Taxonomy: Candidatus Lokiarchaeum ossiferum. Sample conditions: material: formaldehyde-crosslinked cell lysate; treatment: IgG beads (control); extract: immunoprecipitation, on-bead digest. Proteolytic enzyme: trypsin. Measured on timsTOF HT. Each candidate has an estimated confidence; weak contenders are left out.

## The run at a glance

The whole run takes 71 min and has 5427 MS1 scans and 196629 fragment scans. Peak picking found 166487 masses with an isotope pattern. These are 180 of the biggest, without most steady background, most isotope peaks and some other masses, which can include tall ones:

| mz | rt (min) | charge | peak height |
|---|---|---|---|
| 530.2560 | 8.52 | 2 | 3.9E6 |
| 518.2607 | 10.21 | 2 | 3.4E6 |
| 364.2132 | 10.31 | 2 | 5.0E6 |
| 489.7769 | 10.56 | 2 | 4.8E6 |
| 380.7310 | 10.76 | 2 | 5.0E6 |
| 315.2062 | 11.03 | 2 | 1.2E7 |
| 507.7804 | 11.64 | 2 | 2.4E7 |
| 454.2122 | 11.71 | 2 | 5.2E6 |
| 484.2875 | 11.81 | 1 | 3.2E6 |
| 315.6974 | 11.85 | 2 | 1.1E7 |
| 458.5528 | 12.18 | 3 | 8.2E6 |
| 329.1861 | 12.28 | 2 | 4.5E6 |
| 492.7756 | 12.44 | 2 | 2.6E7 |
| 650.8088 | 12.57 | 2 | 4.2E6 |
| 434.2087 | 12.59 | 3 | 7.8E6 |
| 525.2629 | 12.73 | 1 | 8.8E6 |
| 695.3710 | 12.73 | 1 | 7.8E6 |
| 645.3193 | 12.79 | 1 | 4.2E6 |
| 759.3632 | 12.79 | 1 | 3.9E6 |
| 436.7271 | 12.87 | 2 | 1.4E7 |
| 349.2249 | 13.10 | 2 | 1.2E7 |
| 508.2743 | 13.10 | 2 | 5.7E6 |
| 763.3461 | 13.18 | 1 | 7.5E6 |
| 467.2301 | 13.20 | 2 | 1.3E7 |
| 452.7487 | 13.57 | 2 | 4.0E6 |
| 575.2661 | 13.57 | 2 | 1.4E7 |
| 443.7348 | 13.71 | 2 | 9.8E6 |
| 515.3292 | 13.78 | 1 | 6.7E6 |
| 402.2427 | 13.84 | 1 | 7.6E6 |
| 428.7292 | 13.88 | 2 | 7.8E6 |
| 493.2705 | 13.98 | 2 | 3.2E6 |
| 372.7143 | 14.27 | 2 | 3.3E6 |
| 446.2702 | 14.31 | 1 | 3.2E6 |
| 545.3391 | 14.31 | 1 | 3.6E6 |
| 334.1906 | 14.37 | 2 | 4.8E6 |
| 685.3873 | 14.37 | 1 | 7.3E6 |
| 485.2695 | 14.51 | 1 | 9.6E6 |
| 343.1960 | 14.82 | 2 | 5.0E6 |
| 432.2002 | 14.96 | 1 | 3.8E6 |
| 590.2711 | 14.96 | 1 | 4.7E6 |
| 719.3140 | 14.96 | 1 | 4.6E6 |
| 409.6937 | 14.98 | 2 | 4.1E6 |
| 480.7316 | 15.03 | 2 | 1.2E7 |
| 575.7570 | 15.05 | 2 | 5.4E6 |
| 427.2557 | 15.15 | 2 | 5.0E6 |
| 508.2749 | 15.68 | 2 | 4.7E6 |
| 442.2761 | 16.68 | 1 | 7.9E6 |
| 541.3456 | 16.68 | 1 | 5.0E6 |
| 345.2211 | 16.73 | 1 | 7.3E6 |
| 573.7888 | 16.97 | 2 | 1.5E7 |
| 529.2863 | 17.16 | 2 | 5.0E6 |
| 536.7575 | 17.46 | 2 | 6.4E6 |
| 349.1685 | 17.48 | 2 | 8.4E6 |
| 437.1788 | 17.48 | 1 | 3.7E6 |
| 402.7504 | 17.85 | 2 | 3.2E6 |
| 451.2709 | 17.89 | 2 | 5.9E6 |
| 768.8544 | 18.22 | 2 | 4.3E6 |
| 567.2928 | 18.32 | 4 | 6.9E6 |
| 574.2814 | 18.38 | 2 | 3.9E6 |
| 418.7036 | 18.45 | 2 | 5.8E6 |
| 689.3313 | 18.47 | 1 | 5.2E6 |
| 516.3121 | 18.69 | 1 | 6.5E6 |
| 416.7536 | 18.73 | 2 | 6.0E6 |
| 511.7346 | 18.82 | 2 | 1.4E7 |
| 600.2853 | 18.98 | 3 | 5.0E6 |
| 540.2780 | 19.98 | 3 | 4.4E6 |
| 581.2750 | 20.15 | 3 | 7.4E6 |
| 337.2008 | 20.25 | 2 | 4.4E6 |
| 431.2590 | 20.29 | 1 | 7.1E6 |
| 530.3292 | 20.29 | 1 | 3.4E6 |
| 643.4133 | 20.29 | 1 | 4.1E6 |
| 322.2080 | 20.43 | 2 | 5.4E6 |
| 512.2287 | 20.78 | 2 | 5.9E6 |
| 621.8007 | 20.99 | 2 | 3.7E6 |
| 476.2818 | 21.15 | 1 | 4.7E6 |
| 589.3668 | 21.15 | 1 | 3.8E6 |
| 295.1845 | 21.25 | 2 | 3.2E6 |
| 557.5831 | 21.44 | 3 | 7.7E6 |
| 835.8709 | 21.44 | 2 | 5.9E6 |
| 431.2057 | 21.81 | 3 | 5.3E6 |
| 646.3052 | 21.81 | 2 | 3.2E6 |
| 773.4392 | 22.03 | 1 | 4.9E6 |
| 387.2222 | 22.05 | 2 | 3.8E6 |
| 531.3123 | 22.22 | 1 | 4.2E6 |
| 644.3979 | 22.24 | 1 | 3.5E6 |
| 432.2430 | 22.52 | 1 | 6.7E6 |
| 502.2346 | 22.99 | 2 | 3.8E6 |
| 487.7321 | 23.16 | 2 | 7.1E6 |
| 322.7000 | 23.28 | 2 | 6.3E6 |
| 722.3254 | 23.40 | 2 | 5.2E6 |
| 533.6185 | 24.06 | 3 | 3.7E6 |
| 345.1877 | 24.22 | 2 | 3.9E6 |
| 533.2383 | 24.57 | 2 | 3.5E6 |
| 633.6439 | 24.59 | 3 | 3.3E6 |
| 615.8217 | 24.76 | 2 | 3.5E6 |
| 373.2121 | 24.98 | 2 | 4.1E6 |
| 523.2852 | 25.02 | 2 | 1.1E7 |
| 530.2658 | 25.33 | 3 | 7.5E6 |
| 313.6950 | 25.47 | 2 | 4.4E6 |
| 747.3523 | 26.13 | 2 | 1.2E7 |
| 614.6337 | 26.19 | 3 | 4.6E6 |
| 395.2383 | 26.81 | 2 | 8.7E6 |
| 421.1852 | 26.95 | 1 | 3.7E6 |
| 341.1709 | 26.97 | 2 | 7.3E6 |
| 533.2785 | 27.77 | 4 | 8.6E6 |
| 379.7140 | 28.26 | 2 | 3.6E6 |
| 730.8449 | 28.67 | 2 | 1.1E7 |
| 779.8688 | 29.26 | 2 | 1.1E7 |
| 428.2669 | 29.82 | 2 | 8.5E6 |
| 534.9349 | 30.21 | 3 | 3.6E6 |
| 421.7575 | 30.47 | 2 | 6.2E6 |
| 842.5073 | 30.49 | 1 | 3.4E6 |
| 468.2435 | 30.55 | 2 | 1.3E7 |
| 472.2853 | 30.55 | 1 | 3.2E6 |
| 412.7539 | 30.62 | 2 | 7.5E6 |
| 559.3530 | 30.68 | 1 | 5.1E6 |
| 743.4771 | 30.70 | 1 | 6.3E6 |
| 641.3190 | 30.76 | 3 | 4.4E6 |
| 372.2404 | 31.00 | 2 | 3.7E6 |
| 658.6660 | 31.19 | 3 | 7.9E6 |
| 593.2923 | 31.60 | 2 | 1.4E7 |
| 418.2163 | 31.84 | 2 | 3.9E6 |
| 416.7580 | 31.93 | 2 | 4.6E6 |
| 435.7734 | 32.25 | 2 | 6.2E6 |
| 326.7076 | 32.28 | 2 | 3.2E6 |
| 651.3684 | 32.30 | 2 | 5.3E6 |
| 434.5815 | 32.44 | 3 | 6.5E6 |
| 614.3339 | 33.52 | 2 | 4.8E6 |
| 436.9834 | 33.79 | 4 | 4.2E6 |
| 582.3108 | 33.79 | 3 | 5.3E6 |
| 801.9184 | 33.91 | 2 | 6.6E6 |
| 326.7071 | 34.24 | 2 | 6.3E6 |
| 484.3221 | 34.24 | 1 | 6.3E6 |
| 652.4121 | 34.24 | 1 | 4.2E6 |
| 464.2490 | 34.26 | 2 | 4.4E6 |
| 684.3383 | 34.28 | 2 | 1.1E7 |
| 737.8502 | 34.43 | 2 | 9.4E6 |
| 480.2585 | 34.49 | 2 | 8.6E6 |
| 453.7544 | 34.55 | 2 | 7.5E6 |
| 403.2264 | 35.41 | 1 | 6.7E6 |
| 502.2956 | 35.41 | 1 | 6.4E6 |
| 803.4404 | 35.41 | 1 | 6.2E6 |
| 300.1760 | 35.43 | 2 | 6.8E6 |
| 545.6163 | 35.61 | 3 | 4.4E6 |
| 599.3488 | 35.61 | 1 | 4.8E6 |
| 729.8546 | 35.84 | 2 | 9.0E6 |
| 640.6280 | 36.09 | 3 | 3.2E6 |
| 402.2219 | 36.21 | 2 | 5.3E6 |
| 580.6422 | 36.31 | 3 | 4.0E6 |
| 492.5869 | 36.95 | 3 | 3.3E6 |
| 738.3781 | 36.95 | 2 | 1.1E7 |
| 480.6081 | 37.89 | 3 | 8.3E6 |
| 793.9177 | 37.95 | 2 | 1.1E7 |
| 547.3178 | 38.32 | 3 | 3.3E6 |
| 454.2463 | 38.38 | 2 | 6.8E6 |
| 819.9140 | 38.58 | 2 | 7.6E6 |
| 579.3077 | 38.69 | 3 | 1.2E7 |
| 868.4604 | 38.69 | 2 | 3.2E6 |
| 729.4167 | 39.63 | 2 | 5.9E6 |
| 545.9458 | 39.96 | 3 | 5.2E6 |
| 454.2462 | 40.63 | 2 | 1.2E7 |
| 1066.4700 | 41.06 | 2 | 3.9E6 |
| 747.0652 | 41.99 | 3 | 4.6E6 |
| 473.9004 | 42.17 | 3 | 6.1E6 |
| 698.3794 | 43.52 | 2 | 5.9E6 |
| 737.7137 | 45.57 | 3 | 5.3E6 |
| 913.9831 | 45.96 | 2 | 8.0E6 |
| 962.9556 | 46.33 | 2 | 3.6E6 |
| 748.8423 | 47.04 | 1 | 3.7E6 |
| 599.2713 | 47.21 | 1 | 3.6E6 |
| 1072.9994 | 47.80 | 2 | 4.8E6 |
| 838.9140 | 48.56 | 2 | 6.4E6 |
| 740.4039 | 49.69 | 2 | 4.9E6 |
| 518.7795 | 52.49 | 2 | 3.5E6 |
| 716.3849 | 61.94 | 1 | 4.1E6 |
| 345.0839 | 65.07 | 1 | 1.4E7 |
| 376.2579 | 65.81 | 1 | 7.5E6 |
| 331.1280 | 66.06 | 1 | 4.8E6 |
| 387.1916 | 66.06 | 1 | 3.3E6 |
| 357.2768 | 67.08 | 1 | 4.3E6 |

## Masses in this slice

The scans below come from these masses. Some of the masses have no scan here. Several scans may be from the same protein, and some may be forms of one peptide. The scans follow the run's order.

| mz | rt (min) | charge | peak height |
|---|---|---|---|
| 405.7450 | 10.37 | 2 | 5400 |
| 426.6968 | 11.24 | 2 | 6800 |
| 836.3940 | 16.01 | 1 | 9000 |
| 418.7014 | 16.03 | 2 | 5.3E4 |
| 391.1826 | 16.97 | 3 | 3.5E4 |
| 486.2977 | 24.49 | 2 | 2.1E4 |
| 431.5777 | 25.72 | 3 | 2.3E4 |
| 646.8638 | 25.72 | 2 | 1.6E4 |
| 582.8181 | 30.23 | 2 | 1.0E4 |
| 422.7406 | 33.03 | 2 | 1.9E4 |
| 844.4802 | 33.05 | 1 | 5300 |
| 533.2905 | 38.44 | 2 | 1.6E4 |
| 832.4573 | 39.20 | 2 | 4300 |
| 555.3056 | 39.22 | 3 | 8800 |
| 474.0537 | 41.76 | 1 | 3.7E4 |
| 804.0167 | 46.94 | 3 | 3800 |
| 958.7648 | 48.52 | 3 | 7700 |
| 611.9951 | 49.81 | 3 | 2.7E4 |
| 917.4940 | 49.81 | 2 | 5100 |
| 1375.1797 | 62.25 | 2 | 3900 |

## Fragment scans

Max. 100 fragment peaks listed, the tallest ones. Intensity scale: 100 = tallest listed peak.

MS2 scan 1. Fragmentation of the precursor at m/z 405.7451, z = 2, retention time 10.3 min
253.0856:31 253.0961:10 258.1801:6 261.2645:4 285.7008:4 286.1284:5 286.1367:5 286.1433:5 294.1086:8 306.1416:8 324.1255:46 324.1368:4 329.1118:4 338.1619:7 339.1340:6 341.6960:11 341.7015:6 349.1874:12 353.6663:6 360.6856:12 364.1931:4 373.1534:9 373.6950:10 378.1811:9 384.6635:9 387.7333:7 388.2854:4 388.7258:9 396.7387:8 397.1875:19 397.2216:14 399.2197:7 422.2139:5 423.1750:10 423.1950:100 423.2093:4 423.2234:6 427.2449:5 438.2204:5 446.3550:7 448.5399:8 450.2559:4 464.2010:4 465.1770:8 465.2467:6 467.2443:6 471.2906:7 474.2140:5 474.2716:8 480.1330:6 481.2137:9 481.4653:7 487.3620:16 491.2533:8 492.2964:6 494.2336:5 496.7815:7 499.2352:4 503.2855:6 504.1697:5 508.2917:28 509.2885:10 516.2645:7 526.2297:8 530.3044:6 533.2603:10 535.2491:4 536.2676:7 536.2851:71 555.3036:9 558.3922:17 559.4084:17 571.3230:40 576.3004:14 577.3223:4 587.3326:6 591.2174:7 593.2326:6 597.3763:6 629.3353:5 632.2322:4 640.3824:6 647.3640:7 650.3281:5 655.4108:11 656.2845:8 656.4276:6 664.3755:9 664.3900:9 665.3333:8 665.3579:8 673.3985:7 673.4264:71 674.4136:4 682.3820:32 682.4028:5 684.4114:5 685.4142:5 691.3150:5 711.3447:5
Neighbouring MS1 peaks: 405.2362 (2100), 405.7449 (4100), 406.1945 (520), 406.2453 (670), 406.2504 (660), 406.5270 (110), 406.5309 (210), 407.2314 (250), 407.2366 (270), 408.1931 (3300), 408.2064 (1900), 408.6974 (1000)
Peptide call: HDAVLKK
Assignment confidence: very strong, 98%
Source protein: H(2):CoB-CoM heterodisulfide,ferredoxin reductase subunit B (NEF87_001640, A0ABY6HPB2)
Matched peaks: 388.2854: y3 | 487.3620: y4 | 558.3922: y5 | 673.4264: y6 | 253.0961: b2 | 324.1255: b3 | 423.1950: b4 | 536.2851: b5 | 664.3755: b6 | 258.1801: y2-NH3 | 655.4108: y6-H2O | 647.3640: b6-NH3 | 396.7387: precursor-H2O²⁺ | 286.1367: int(DAV) | 399.2197: int(DAVL)

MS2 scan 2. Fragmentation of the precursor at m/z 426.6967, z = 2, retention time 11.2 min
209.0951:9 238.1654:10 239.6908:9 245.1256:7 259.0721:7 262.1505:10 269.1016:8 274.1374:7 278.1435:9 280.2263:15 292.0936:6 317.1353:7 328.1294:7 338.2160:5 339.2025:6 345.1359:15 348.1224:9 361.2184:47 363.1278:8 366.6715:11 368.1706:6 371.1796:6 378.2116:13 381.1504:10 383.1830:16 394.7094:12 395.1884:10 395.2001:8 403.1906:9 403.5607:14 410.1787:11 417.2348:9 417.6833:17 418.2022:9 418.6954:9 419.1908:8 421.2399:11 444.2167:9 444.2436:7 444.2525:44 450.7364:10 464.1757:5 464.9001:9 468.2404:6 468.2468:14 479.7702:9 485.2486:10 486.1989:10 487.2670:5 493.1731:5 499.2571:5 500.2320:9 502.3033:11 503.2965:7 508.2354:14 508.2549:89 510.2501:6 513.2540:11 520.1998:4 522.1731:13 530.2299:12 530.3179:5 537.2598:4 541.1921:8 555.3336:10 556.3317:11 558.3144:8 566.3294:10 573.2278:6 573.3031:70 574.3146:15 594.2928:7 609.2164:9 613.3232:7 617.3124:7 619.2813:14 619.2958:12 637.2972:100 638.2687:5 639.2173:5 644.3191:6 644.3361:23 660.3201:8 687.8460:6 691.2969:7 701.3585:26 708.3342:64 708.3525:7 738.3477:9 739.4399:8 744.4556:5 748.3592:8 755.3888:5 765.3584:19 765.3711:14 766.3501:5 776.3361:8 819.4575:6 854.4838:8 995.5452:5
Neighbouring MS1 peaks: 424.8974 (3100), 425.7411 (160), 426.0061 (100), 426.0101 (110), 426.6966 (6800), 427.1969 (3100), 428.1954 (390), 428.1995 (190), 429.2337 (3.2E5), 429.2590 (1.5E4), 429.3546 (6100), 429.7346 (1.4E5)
Peptide call: SGAEM[Oxidation]VSR
Assignment confidence: very strong, 99%
Source protein: Archaeal histone A (NEF87_003109, A0ABY6HTI7)
Matched peaks: 262.1505: y2 | 361.2184: y3 | 508.2549: y4 | 637.2972: y5 | 708.3342: y6 | 765.3584: y7 | 383.1830: y7²⁺ | 345.1359: b4 | 245.1256: y2-NH3 | 573.3031: y5-CH4SO | 619.2813: y5-H2O | 644.3361: y6-CH4SO | 701.3585: y7-CH4SO | 573.2278: b6-H2O | 348.1224: int(AEM[Oxidation])

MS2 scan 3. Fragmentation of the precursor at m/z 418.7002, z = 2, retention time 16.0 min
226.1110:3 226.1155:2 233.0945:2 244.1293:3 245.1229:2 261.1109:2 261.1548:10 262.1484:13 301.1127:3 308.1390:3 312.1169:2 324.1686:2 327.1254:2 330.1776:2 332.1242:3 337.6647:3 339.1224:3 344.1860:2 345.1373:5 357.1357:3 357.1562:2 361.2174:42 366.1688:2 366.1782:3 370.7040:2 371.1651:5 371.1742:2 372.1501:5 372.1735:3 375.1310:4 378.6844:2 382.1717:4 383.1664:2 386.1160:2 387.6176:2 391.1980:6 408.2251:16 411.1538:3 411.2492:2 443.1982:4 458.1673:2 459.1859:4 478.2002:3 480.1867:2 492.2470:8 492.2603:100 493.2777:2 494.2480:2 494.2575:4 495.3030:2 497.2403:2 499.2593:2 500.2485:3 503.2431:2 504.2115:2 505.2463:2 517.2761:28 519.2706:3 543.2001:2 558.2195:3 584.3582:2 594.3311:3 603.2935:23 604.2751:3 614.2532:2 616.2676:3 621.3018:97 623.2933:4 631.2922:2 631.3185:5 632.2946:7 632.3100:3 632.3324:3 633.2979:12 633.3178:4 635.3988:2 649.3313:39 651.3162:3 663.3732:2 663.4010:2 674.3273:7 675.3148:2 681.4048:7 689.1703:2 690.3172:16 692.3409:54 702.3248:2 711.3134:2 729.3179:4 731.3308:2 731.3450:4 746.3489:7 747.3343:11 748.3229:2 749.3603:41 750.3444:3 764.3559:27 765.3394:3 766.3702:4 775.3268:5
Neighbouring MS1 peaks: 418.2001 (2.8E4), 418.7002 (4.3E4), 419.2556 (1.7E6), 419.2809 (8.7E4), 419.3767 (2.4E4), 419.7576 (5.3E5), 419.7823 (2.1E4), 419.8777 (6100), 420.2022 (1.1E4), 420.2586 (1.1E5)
Against scan 2, this peptide measures about 15.99 Da lighter. Recurring here: scan 2's b4, y2 and y3. Shifted by that mass: that scan's y4 to 492.2603, y5 to 621.3018, y6 to 692.3409, y7 to 749.3603.
Peptide call: SGAEMVSR
Assignment confidence: very strong, 99%
Source protein: Archaeal histone A (NEF87_003109, A0ABY6HTI7)
Matched peaks: 262.1484: y2 | 361.2174: y3 | 492.2603: y4 | 621.3018: y5 | 692.3409: y6 | 749.3603: y7 | 345.1373: b4 | 245.1229: y2-NH3 | 344.1860: y3-NH3 | 603.2935: y5-H2O | 604.2751: y5-NH3 | 674.3273: y6-H2O | 675.3148: y6-NH3 | 337.6647: y6-H2O²⁺ | 731.3450: y7-H2O | 366.1782: y7-H2O²⁺ | 327.1254: b4-H2O | 458.1673: b5-H2O | 332.1242: int(AEM)

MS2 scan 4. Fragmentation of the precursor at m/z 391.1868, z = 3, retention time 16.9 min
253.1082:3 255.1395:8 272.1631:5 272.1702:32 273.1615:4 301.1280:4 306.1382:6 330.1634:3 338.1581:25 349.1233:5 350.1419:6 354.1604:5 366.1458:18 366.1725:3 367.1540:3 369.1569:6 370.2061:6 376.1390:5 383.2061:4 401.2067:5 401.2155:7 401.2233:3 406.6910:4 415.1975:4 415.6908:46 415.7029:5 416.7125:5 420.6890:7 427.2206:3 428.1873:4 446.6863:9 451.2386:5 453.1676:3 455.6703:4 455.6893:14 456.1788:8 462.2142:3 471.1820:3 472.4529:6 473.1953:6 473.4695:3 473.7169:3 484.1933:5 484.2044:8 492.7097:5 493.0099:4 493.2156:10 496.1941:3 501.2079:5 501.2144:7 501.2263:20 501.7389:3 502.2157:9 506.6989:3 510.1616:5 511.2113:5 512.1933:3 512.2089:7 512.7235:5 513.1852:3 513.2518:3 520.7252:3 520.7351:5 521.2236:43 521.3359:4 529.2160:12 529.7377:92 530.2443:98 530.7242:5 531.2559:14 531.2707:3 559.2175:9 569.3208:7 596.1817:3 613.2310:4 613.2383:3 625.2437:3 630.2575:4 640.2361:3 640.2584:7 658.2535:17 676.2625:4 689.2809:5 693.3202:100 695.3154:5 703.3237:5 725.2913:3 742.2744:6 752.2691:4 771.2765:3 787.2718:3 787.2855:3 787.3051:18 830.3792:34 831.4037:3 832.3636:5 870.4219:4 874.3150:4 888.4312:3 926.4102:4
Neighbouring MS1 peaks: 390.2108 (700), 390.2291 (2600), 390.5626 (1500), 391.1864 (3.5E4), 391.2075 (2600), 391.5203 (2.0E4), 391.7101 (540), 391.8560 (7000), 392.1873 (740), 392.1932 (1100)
Peptide call: LGGNHYEEPR
Assignment confidence: very strong, 99%
Source protein: Dihydromethanophenazine:CoB--CoM heterodisulfide reductase subunit D (NEF87_000687, A0ABY6HLL8)
Matched peaks: 272.1702: y2 | 401.2155: y3 | 693.3202: y5 | 830.3792: y6 | 415.6908: y6²⁺ | 501.2263: y8²⁺ | 529.7377: y9²⁺ | 383.2061: y3-H2O | 338.1581: y5-H2O²⁺ | 406.6910: y6-H2O²⁺ | 926.4102: y7-H2O | 492.7097: y8-NH3²⁺ | 520.7351: y9-H2O²⁺ | 521.2236: y9-NH3²⁺ | 462.2142: b5-NH3 | 301.1280: int(HY) | 559.2175: int(HYEE) | 530.2443: y9²⁺ 13C

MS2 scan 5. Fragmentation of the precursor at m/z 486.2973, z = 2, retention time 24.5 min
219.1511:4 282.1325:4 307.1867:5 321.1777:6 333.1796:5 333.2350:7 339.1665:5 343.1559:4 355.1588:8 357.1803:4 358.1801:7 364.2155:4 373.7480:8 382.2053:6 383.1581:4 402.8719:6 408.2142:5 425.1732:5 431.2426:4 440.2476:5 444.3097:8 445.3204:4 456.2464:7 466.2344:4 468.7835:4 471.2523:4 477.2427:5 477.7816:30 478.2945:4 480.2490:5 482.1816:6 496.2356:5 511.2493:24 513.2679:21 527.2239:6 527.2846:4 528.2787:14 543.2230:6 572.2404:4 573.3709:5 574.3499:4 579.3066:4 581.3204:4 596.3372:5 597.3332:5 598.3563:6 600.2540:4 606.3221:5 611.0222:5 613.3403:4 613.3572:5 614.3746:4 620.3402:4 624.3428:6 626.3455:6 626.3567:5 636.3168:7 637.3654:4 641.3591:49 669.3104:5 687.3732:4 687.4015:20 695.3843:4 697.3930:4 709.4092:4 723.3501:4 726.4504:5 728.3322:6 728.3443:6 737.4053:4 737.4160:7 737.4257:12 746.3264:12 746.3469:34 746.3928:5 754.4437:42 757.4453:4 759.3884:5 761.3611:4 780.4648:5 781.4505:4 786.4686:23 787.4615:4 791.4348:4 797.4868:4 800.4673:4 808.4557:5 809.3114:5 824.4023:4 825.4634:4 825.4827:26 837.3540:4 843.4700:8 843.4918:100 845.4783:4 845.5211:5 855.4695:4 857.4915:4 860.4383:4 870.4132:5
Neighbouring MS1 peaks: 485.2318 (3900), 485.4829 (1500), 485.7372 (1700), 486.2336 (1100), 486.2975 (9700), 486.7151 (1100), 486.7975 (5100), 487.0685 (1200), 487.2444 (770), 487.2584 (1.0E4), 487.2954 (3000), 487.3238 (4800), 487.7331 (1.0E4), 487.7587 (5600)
Peptide call: KGVNEILAK
Assignment confidence: very strong, 99%
Source protein: H(2):CoB-CoM heterodisulfide,ferredoxin reductase subunit B (NEF87_001640, A0ABY6HPB2)
Matched peaks: 687.4015: y6 | 786.4686: y7 | 843.4918: y8 | 528.2787: b5 | 641.3591: b6 | 754.4437: b7 | 825.4827: b8 | 382.2053: b4-NH3 | 511.2493: b5-NH3 | 737.4160: b7-NH3 | 808.4557: b8-NH3 | 726.4504: a7 | 797.4868: a8 | 477.7816: precursor-NH3²⁺ | 456.2464: int(VNEI)

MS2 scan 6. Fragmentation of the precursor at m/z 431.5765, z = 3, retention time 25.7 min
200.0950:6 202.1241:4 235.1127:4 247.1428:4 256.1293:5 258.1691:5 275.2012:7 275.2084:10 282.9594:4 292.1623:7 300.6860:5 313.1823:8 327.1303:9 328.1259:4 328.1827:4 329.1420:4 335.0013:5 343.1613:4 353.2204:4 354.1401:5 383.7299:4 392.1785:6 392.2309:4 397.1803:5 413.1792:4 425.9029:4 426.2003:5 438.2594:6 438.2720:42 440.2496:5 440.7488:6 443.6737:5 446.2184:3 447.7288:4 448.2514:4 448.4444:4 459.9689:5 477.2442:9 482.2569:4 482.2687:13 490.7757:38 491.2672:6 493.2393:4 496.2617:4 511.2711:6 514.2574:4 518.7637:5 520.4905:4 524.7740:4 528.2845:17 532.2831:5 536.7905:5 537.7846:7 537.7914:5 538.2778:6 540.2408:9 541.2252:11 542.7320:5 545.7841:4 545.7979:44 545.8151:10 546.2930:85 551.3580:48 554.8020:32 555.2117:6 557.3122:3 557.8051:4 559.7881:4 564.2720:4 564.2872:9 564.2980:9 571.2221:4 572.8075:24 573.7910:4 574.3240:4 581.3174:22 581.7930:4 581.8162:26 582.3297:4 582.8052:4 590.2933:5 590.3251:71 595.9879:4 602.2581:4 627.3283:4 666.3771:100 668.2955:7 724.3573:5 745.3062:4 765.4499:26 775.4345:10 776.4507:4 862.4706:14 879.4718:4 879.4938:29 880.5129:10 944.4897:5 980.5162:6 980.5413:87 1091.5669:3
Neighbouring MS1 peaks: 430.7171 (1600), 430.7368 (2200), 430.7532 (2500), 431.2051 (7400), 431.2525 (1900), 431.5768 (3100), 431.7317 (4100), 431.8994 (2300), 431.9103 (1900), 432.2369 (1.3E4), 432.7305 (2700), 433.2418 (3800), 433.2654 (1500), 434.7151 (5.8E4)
Peptide call: IAQTNVDLYKK
Assignment confidence: very strong, 99%
Source protein: Dihydromethanophenazine:CoB--CoM heterodisulfide reductase subunit D (NEF87_000687, A0ABY6HLL8)
Matched peaks: 275.2084: y2 | 438.2720: y3 | 551.3580: y4 | 666.3771: y5 | 765.4499: y6 | 879.4938: y7 | 440.2496: y7²⁺ | 980.5413: y8 | 490.7757: y8²⁺ | 554.8020: y9²⁺ | 590.3251: y10²⁺ | 313.1823: b3 | 528.2845: b5 | 862.4706: y7-NH3 | 482.2569: y8-NH3²⁺ | 1091.5669: y9-NH3 | 545.7979: y9-H2O²⁺ | 546.2930: y9-NH3²⁺ | 581.3174: y10-H2O²⁺ | 581.8162: y10-NH3²⁺ | 724.3573: b7-H2O | 425.9029: precursor-NH3³⁺ | 392.1785: int(DLY)

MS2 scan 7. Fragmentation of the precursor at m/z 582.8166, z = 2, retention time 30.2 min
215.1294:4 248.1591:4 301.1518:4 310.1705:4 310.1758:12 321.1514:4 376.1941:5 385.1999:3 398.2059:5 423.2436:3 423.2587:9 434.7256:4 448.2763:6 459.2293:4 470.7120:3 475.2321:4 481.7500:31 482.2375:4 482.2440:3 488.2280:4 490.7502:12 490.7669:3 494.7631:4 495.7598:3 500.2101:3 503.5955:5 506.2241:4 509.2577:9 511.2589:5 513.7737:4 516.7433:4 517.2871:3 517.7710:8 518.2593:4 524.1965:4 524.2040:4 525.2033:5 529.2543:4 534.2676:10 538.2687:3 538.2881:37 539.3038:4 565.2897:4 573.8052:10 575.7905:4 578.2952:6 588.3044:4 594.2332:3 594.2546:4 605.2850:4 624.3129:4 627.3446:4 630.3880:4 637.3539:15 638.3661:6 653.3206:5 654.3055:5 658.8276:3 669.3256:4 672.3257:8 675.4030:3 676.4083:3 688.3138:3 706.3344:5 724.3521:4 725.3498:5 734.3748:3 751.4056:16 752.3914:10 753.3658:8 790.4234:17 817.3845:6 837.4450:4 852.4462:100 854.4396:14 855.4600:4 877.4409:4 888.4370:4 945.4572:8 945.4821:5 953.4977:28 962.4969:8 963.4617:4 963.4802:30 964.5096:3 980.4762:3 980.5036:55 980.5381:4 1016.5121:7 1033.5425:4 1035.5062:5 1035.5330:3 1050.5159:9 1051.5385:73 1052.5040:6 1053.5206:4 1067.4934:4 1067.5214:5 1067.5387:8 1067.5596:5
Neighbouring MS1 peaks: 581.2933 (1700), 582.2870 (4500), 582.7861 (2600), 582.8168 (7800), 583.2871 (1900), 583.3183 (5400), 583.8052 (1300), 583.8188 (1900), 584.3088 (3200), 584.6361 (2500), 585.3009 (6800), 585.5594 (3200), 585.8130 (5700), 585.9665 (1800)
Relative to scan 6, this peptide measures about 128.09 Da lighter. Moved by the same mass: that scan's y3 to 310.1758 (y2 here), y4 to 423.2587 (y3 here), y5 to 538.2881 (y4 here), y6 to 637.3539 (y5 here), y7 to 751.4056 (y6 here).
Peptide call: IAQTNVDLYK
Assignment confidence: very strong, 99%
Source protein: Dihydromethanophenazine:CoB--CoM heterodisulfide reductase subunit D (NEF87_000687, A0ABY6HLL8)
Matched peaks: 310.1758: y2 | 423.2587: y3 | 538.2881: y4 | 637.3539: y5 | 751.4056: y6 | 852.4462: y7 | 980.5036: y8 | 490.7502: y8²⁺ | 1051.5385: y9 | 627.3446: b6 | 855.4600: b8 | 734.3748: y6-NH3 | 962.4969: y8-H2O | 963.4802: y8-NH3 | 481.7500: y8-H2O²⁺ | 482.2440: y8-NH3²⁺ | 1033.5425: y9-H2O | 724.3521: b7-H2O | 725.3498: b7-NH3 | 837.4450: b8-H2O | 573.8052: precursor-H2O²⁺ | 301.1518: int(AQT)
Probable co-eluting peptide: VNYDNITVTK, charge 2, m/z 583.81; its peaks: 248.1591: y2 | 448.2763: y4 | 675.4030: y6 | 953.4977: y8 | 1067.5387: y9

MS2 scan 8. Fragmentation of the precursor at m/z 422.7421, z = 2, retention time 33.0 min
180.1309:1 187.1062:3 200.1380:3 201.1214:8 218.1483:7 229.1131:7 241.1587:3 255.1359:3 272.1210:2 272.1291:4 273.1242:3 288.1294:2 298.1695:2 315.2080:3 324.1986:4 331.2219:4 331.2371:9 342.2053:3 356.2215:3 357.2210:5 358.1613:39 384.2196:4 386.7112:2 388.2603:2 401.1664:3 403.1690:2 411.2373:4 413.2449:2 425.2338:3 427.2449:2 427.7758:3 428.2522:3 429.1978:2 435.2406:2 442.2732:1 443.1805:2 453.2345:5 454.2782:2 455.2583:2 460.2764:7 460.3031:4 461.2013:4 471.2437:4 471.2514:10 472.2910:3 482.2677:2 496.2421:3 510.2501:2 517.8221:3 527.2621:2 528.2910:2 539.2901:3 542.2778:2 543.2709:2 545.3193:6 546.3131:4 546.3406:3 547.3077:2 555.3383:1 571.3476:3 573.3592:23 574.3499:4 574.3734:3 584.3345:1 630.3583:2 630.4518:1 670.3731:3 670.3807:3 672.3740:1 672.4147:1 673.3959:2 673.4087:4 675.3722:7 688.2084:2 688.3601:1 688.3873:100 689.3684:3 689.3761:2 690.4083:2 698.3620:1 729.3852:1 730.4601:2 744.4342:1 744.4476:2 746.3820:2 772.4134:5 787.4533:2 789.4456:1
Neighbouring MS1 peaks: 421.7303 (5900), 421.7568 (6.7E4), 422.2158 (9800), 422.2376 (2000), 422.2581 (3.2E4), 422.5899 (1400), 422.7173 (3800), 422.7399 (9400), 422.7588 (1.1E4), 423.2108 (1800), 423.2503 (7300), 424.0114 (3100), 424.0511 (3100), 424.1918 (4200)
Peptide call: GVN[Deamidated]EILAK
Assignment confidence: very strong, 99%
Source protein: H(2):CoB-CoM heterodisulfide,ferredoxin reductase subunit B (NEF87_001640, A0ABY6HPB2)
Matched peaks: 218.1483: y2 | 331.2371: y3 | 573.3592: y5 | 688.3873: y6 | 787.4533: y7 | 272.1210: b3 | 401.1664: b4 | 698.3620: b7 | 200.1380: y2-H2O | 201.1214: y2-NH3 | 670.3807: y6-H2O | 496.2421: b5-H2O | 670.3731: a7 | 358.1613: int(N[Deamidated]EI) | 471.2437: int(N[Deamidated]EIL)

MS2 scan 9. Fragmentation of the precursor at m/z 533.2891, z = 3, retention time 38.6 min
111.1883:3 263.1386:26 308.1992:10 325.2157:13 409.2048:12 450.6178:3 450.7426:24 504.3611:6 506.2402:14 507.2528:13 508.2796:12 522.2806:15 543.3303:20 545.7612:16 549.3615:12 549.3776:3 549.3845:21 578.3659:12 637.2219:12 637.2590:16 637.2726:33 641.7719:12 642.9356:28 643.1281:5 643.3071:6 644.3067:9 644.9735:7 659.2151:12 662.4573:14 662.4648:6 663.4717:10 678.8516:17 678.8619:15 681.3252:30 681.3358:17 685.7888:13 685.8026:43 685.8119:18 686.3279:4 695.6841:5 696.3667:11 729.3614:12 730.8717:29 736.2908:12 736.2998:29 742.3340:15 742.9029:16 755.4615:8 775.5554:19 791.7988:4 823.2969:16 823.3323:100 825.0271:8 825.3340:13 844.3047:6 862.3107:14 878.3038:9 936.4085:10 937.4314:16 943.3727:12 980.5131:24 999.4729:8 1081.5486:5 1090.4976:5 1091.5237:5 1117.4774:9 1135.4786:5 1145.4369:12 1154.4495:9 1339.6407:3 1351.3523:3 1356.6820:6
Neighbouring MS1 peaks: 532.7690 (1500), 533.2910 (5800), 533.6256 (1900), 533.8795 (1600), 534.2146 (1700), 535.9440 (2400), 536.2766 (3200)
Peptide call: IKPPLIISDDETEK
Assignment confidence: very strong, 99%
Source protein: Acetylornithine/succinyldiaminopimelate aminotransferase (NEF87_003920, A0ABY6HVS6)
Matched peaks: 506.2402: y4 | 736.2998: y6 | 823.3323: y7 | 936.4085: y8 | 1356.6820: y12 | 678.8516: y12²⁺ | 742.9029: y13²⁺ | 549.3776: b5 | 662.4573: b6 | 775.5554: b7 | 1339.6407: y12-NH3 | 308.1992: int(PPL)

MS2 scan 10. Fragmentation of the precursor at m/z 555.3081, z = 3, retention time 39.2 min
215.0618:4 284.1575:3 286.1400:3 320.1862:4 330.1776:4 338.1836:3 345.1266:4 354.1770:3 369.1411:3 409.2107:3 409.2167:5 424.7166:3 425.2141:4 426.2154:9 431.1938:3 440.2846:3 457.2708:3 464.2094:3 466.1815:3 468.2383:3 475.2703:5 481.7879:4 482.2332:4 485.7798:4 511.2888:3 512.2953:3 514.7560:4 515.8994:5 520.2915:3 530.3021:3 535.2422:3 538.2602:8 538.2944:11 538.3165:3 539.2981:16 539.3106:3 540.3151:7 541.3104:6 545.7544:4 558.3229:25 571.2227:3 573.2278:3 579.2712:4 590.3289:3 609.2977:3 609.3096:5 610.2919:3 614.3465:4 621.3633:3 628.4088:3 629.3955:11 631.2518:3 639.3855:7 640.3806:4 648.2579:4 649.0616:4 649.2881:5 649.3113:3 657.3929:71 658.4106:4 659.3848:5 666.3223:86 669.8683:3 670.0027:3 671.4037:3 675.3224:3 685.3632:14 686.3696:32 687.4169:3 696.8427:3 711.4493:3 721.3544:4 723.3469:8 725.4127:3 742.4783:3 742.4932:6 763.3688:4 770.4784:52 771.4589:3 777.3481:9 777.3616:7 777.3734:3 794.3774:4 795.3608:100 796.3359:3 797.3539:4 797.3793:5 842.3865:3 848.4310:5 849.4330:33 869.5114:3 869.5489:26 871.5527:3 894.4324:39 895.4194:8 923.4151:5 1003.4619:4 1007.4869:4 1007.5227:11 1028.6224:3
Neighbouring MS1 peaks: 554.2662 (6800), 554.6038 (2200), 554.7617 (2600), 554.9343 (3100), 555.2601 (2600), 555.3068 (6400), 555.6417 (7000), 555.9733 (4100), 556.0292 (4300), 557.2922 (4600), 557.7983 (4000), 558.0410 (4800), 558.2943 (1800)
Peptide call: KAGVTTVIVEGAEAYR
Assignment confidence: very strong, 99%
Source protein: Dihydromethanophenazine:CoB--CoM heterodisulfide reductase subunit D (NEF87_000687, A0ABY6HLL8)
Matched peaks: 338.1836: y2 | 409.2167: y3 | 538.2602: y4 | 609.2977: y5 | 666.3223: y6 | 795.3608: y7 | 894.4324: y8 | 1007.5227: y9 | 457.2708: b5 | 558.3229: b6 | 657.3929: b7 | 770.4784: b8 | 869.5489: b9 | 649.2881: y6-NH3 | 777.3481: y7-H2O | 540.3151: b6-H2O | 639.3855: b7-H2O | 629.3955: a7 | 742.4783: a8 | 286.1400: int(VEG)

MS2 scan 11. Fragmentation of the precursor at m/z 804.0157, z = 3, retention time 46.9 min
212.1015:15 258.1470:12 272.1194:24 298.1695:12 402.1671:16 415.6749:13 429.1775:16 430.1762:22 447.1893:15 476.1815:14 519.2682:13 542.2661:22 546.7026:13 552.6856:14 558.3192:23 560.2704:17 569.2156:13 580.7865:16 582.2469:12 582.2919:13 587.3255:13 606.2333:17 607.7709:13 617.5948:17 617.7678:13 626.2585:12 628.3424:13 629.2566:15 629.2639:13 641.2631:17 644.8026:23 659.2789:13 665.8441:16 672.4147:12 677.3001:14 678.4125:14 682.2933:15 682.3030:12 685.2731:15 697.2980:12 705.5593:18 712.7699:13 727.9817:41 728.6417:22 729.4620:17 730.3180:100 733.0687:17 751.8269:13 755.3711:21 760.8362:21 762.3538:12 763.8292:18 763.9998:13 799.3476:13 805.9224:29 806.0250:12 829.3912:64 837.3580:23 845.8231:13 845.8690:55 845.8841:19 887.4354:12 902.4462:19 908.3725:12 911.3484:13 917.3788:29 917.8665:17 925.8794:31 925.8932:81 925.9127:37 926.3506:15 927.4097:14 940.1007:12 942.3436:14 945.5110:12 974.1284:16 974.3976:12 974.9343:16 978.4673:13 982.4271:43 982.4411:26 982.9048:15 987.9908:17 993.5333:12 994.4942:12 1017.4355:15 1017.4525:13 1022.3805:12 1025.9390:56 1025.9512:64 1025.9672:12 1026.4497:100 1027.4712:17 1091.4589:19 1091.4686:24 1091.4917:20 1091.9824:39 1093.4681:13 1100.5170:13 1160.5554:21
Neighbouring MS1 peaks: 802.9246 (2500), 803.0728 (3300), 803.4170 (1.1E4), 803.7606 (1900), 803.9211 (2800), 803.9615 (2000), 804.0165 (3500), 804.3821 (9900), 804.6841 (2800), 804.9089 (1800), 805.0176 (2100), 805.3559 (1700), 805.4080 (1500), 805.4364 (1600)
Peptide call: DIMSLC[Carbamidomethyl]NGC[Carbamidomethyl]AQSMIVADHEMK
Assignment confidence: very strong, 99%
Source protein: H(2):CoB-CoM heterodisulfide,ferredoxin reductase subunit B (NEF87_001640, A0ABY6HPB2)
Matched peaks: 659.2789: y5 | 730.3180: y6 | 829.3912: y7 | 1160.5554: y10 | 644.8026: y11²⁺ | 845.8690: y15²⁺ | 925.8794: y16²⁺ | 982.4271: y17²⁺ | 1025.9390: y18²⁺ | 1091.4686: y19²⁺ | 727.9817: y19³⁺ | 447.1893: b4 | 560.2704: b5 | 641.2631: y5-H2O | 751.8269: y13-NH3²⁺ | 837.3580: y15-NH3²⁺ | 917.3788: y16-NH3²⁺ | 1017.4355: y18-NH3²⁺ | 429.1775: b4-H2O | 542.2661: b5-H2O | 1026.4497: y18²⁺ 13C

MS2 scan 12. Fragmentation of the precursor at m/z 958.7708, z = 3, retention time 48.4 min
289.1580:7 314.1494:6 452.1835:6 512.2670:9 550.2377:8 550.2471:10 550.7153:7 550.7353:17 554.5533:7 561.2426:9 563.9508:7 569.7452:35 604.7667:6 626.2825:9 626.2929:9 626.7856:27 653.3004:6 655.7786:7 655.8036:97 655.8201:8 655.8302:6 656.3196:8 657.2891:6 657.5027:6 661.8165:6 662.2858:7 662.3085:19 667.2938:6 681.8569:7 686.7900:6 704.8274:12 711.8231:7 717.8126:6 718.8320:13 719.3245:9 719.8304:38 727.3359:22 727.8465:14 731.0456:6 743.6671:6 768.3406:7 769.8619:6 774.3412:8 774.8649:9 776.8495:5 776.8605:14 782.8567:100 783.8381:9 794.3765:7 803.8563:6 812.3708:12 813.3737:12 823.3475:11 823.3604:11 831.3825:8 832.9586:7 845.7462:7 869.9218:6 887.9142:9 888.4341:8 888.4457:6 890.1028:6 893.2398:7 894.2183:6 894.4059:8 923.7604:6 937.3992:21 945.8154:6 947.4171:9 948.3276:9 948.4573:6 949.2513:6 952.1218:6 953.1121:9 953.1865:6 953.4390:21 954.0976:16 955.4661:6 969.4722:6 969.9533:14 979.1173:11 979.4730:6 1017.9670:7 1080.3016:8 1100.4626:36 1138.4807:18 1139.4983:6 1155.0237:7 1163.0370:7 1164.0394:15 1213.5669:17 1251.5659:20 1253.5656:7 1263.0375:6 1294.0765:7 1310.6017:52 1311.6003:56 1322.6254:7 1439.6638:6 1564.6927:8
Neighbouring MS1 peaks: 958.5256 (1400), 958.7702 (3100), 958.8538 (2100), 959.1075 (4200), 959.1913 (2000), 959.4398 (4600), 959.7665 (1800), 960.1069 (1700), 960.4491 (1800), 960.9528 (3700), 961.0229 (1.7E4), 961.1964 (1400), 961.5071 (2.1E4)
Peptide call: DLQMHDPETAIANQPIYNC[Carbamidomethyl]LTC[Carbamidomethyl]NR
Assignment confidence: strong, 90%
Source protein: Dihydromethanophenazine:CoB--CoM heterodisulfide reductase subunit D (NEF87_000687, A0ABY6HLL8)
Matched peaks: 289.1580: y2 | 550.2377: y4 | 823.3604: y6 | 937.3992: y7 | 1100.4626: y8 | 550.7353: y8²⁺ | 1213.5669: y9 | 1310.6017: y10 | 655.8036: y10²⁺ | 719.8304: y11²⁺ | 776.8495: y12²⁺ | 812.3708: y13²⁺ | 1138.4807: b10 | 569.7452: b10²⁺ | 1251.5659: b11 | 626.2825: b11²⁺ | 1322.6254: b12 | 661.8165: b12²⁺ | 718.8320: b13²⁺ | 1564.6927: b14 | 782.8567: b14²⁺ | 831.3825: b15²⁺ | 887.9142: b16²⁺ | 969.4722: b17²⁺ | 1163.0370: b20²⁺ | 768.3406: y12-NH3²⁺ | 803.8563: y13-NH3²⁺ | 561.2426: b10-NH3²⁺ | 653.3004: b12-NH3²⁺ | 774.3412: b14-NH3²⁺ | 1017.9670: b18-NH3²⁺ | 953.1121: precursor-NH3³⁺ | 953.4390: precursor-NH3³⁺ 13C | 1311.6003: y10 13C

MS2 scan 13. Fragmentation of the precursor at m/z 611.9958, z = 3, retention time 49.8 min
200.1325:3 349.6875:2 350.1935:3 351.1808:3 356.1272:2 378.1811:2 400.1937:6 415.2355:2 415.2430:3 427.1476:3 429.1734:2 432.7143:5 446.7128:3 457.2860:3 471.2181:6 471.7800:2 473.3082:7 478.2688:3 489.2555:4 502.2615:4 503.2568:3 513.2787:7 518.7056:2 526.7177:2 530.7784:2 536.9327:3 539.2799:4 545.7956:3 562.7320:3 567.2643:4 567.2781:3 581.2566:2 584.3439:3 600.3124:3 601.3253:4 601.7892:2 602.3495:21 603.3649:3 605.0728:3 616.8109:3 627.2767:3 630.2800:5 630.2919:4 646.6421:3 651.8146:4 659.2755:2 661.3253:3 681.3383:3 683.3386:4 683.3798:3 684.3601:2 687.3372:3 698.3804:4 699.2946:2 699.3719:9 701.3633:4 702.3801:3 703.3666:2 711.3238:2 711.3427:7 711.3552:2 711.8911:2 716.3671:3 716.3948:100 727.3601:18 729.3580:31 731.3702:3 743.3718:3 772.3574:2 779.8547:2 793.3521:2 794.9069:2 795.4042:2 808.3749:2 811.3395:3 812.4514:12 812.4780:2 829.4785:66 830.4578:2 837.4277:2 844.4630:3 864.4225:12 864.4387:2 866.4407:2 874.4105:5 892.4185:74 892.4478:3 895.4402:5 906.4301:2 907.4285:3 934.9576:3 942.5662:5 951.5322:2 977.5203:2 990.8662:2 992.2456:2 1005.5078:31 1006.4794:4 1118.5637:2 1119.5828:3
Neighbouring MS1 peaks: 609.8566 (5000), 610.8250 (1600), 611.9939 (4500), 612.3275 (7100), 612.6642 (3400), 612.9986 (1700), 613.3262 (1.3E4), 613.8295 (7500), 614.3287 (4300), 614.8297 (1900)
Peptide call: VYHLSEYLLNENLVK
Assignment confidence: very strong, 99%
Source protein: Dihydromethanophenazine:CoB--CoM heterodisulfide reductase subunit D (NEF87_000687, A0ABY6HLL8)
Matched peaks: 473.3082: y4 | 602.3495: y5 | 716.3948: y6 | 829.4785: y7 | 415.2430: y7²⁺ | 942.5662: y8 | 471.7800: y8²⁺ | 400.1937: b3 | 513.2787: b4 | 600.3124: b5 | 729.3580: b6 | 892.4185: b7 | 446.7128: b7²⁺ | 1005.5078: b8 | 503.2568: b8²⁺ | 616.8109: b10²⁺ | 681.3383: b11²⁺ | 794.9069: b13²⁺ | 584.3439: y5-H2O | 698.3804: y6-H2O | 699.3719: y6-NH3 | 350.1935: y6-NH3²⁺ | 812.4514: y7-NH3 | 711.3427: b6-H2O | 874.4105: b7-H2O | 701.3633: a6 | 864.4225: a7 | 471.2181: int(LNEN) | 795.4042: b13²⁺ 13C

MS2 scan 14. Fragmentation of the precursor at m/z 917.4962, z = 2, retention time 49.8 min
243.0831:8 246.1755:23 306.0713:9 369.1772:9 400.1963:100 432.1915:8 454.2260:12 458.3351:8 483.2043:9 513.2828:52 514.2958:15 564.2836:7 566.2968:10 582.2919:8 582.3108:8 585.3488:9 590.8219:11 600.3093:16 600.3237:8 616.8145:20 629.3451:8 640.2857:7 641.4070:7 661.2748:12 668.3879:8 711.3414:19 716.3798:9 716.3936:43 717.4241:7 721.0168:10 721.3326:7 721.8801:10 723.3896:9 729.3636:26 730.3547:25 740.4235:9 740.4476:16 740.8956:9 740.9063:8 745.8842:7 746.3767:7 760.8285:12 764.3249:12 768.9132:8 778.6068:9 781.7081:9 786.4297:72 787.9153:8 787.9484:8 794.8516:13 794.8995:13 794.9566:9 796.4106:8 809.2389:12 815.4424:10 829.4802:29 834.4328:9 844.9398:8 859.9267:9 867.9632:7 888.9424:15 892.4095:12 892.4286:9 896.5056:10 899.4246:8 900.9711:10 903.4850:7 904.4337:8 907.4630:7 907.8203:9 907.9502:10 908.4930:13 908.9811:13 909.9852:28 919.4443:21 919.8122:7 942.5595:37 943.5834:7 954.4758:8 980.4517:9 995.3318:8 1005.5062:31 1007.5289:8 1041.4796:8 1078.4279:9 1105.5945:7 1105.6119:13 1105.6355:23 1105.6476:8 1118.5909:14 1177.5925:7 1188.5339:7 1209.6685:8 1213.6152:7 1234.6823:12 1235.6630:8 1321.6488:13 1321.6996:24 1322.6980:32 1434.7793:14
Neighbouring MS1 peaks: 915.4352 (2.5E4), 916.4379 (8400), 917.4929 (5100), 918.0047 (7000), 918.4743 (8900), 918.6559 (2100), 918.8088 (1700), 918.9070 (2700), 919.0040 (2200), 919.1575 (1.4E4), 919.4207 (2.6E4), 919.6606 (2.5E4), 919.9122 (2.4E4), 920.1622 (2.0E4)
The same neutral mass as scan 13, in a different charge state and at about the same time. Shared peaks include that scan's b6, b7, b8, b10²⁺, b13²⁺, y6, y7 and y8.
Peptide call: VYHLSEYLLNENLVK
Assignment confidence: very strong, 99%
Source protein: Dihydromethanophenazine:CoB--CoM heterodisulfide reductase subunit D (NEF87_000687, A0ABY6HLL8)
Matched peaks: 716.3936: y6 | 829.4802: y7 | 942.5595: y8 | 1105.6355: y9 | 1234.6823: y10 | 1321.6996: y11 | 1434.7793: y12 | 786.4297: y13²⁺ | 867.9632: y14²⁺ | 400.1963: b3 | 513.2828: b4 | 600.3093: b5 | 729.3636: b6 | 892.4286: b7 | 1005.5062: b8 | 1118.5909: b9 | 616.8145: b10²⁺ | 794.8995: b13²⁺ | 582.3108: b5-H2O | 711.3414: b6-H2O | 908.4930: precursor-H2O²⁺ | 908.9811: precursor-NH3²⁺ | 1322.6980: y11 13C

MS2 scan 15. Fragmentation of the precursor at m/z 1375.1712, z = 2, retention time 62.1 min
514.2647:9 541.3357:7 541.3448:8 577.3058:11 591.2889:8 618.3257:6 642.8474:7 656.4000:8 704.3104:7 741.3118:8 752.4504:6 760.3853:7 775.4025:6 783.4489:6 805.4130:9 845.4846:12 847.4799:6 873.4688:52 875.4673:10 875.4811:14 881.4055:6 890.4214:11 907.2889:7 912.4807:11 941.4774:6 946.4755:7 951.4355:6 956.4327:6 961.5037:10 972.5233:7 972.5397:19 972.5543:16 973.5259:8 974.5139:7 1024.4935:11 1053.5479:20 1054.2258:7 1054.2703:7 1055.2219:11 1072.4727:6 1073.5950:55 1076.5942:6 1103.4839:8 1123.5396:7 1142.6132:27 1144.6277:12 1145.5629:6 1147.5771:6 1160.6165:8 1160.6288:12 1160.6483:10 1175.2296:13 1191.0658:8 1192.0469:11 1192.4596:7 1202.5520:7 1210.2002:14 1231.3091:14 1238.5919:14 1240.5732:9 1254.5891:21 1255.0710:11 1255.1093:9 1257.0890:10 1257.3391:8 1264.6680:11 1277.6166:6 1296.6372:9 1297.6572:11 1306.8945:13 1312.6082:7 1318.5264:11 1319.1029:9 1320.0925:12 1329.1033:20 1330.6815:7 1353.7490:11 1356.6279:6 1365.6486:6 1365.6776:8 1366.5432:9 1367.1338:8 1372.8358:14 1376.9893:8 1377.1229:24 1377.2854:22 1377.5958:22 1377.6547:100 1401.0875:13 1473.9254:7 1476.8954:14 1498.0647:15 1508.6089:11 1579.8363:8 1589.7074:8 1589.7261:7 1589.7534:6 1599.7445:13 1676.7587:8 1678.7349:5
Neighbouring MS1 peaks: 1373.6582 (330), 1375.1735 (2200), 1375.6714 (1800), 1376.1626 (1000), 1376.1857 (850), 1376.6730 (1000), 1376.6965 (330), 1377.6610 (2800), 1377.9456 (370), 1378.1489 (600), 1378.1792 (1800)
Peptide call: VVFDELGLVTSPGEFSC[Carbamidomethyl]C[Carbamidomethyl]PNPVGLR
Assignment confidence: strong, 90%
Source protein: H(2):CoB-CoM heterodisulfide,ferredoxin reductase subunit B (NEF87_001640, A0ABY6HPB2)
Matched peaks: 541.3448: y5 | 752.4504: y7 | 912.4807: y8 | 1589.7261: y14 | 1676.7587: y15 | 1202.5520: y22²⁺ | 760.3853: b7 | 873.4688: b8 | 972.5397: b9 | 1073.5950: b10 | 1160.6165: b11 | 1142.6132: b11-H2O

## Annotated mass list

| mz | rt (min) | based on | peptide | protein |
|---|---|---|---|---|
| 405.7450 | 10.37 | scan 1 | HDAVLKK | H(2):CoB-CoM heterodisulfide,ferredoxin reductase subunit B (A0ABY6HPB2) |
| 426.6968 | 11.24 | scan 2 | SGAEM[Oxidation]VSR | Archaeal histone A (A0ABY6HTI7) |
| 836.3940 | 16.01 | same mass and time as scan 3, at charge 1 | SGAEMVSR | Archaeal histone A (A0ABY6HTI7) |
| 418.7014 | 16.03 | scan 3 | SGAEMVSR | Archaeal histone A (A0ABY6HTI7) |
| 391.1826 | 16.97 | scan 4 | LGGNHYEEPR | Dihydromethanophenazine:CoB--CoM heterodisulfide reductase subunit D (A0ABY6HLL8) |
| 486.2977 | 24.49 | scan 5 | KGVNEILAK | H(2):CoB-CoM heterodisulfide,ferredoxin reductase subunit B (A0ABY6HPB2) |
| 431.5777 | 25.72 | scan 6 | IAQTNVDLYKK | Dihydromethanophenazine:CoB--CoM heterodisulfide reductase subunit D (A0ABY6HLL8) |
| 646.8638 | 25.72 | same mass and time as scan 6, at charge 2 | IAQTNVDLYKK | Dihydromethanophenazine:CoB--CoM heterodisulfide reductase subunit D (A0ABY6HLL8) |
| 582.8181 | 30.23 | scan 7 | IAQTNVDLYK | Dihydromethanophenazine:CoB--CoM heterodisulfide reductase subunit D (A0ABY6HLL8) |
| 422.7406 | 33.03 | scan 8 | GVN[Deamidated]EILAK | H(2):CoB-CoM heterodisulfide,ferredoxin reductase subunit B (A0ABY6HPB2) |
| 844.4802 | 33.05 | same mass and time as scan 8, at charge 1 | GVN[Deamidated]EILAK | H(2):CoB-CoM heterodisulfide,ferredoxin reductase subunit B (A0ABY6HPB2) |
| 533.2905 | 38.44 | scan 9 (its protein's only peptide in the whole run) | IKPPLIISDDETEK | Acetylornithine/succinyldiaminopimelate aminotransferase (A0ABY6HVS6) (rests on one peptide) |
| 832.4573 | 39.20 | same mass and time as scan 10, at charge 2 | KAGVTTVIVEGAEAYR | Dihydromethanophenazine:CoB--CoM heterodisulfide reductase subunit D (A0ABY6HLL8) |
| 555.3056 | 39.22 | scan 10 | KAGVTTVIVEGAEAYR | Dihydromethanophenazine:CoB--CoM heterodisulfide reductase subunit D (A0ABY6HLL8) |
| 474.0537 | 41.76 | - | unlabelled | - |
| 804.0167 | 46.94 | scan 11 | DIMSLC[Carbamidomethyl]NGC[Carbamidomethyl]AQSMIVADHEMK | H(2):CoB-CoM heterodisulfide,ferredoxin reductase subunit B (A0ABY6HPB2) |
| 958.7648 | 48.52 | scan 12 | DLQMHDPETAIANQPIYNC[Carbamidomethyl]LTC[Carbamidomethyl]NR | Dihydromethanophenazine:CoB--CoM heterodisulfide reductase subunit D (A0ABY6HLL8) |
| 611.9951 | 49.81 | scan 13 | VYHLSEYLLNENLVK | Dihydromethanophenazine:CoB--CoM heterodisulfide reductase subunit D (A0ABY6HLL8) |
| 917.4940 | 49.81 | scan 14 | VYHLSEYLLNENLVK | Dihydromethanophenazine:CoB--CoM heterodisulfide reductase subunit D (A0ABY6HLL8) |
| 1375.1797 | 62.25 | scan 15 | VVFDELGLVTSPGEFSC[Carbamidomethyl]C[Carbamidomethyl]PNPVGLR | H(2):CoB-CoM heterodisulfide,ferredoxin reductase subunit B (A0ABY6HPB2) |

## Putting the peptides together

- Scans 1, 5, 8, 11 and 15: 5 peptides of H(2):CoB-CoM heterodisulfide,ferredoxin reductase subunit B (NEF87_001640, A0ABY6HPB2). These scans cover residues 25-49 and 73-108 of its 295 residues.
- Scans 4, 6, 7, 10, 12, 13 and 14: 6 peptides of Dihydromethanophenazine:CoB--CoM heterodisulfide reductase subunit D (NEF87_000687, A0ABY6HLL8). These scans cover residues 42-65, 208-233, 250-264 and 287-296 of its 383 residues.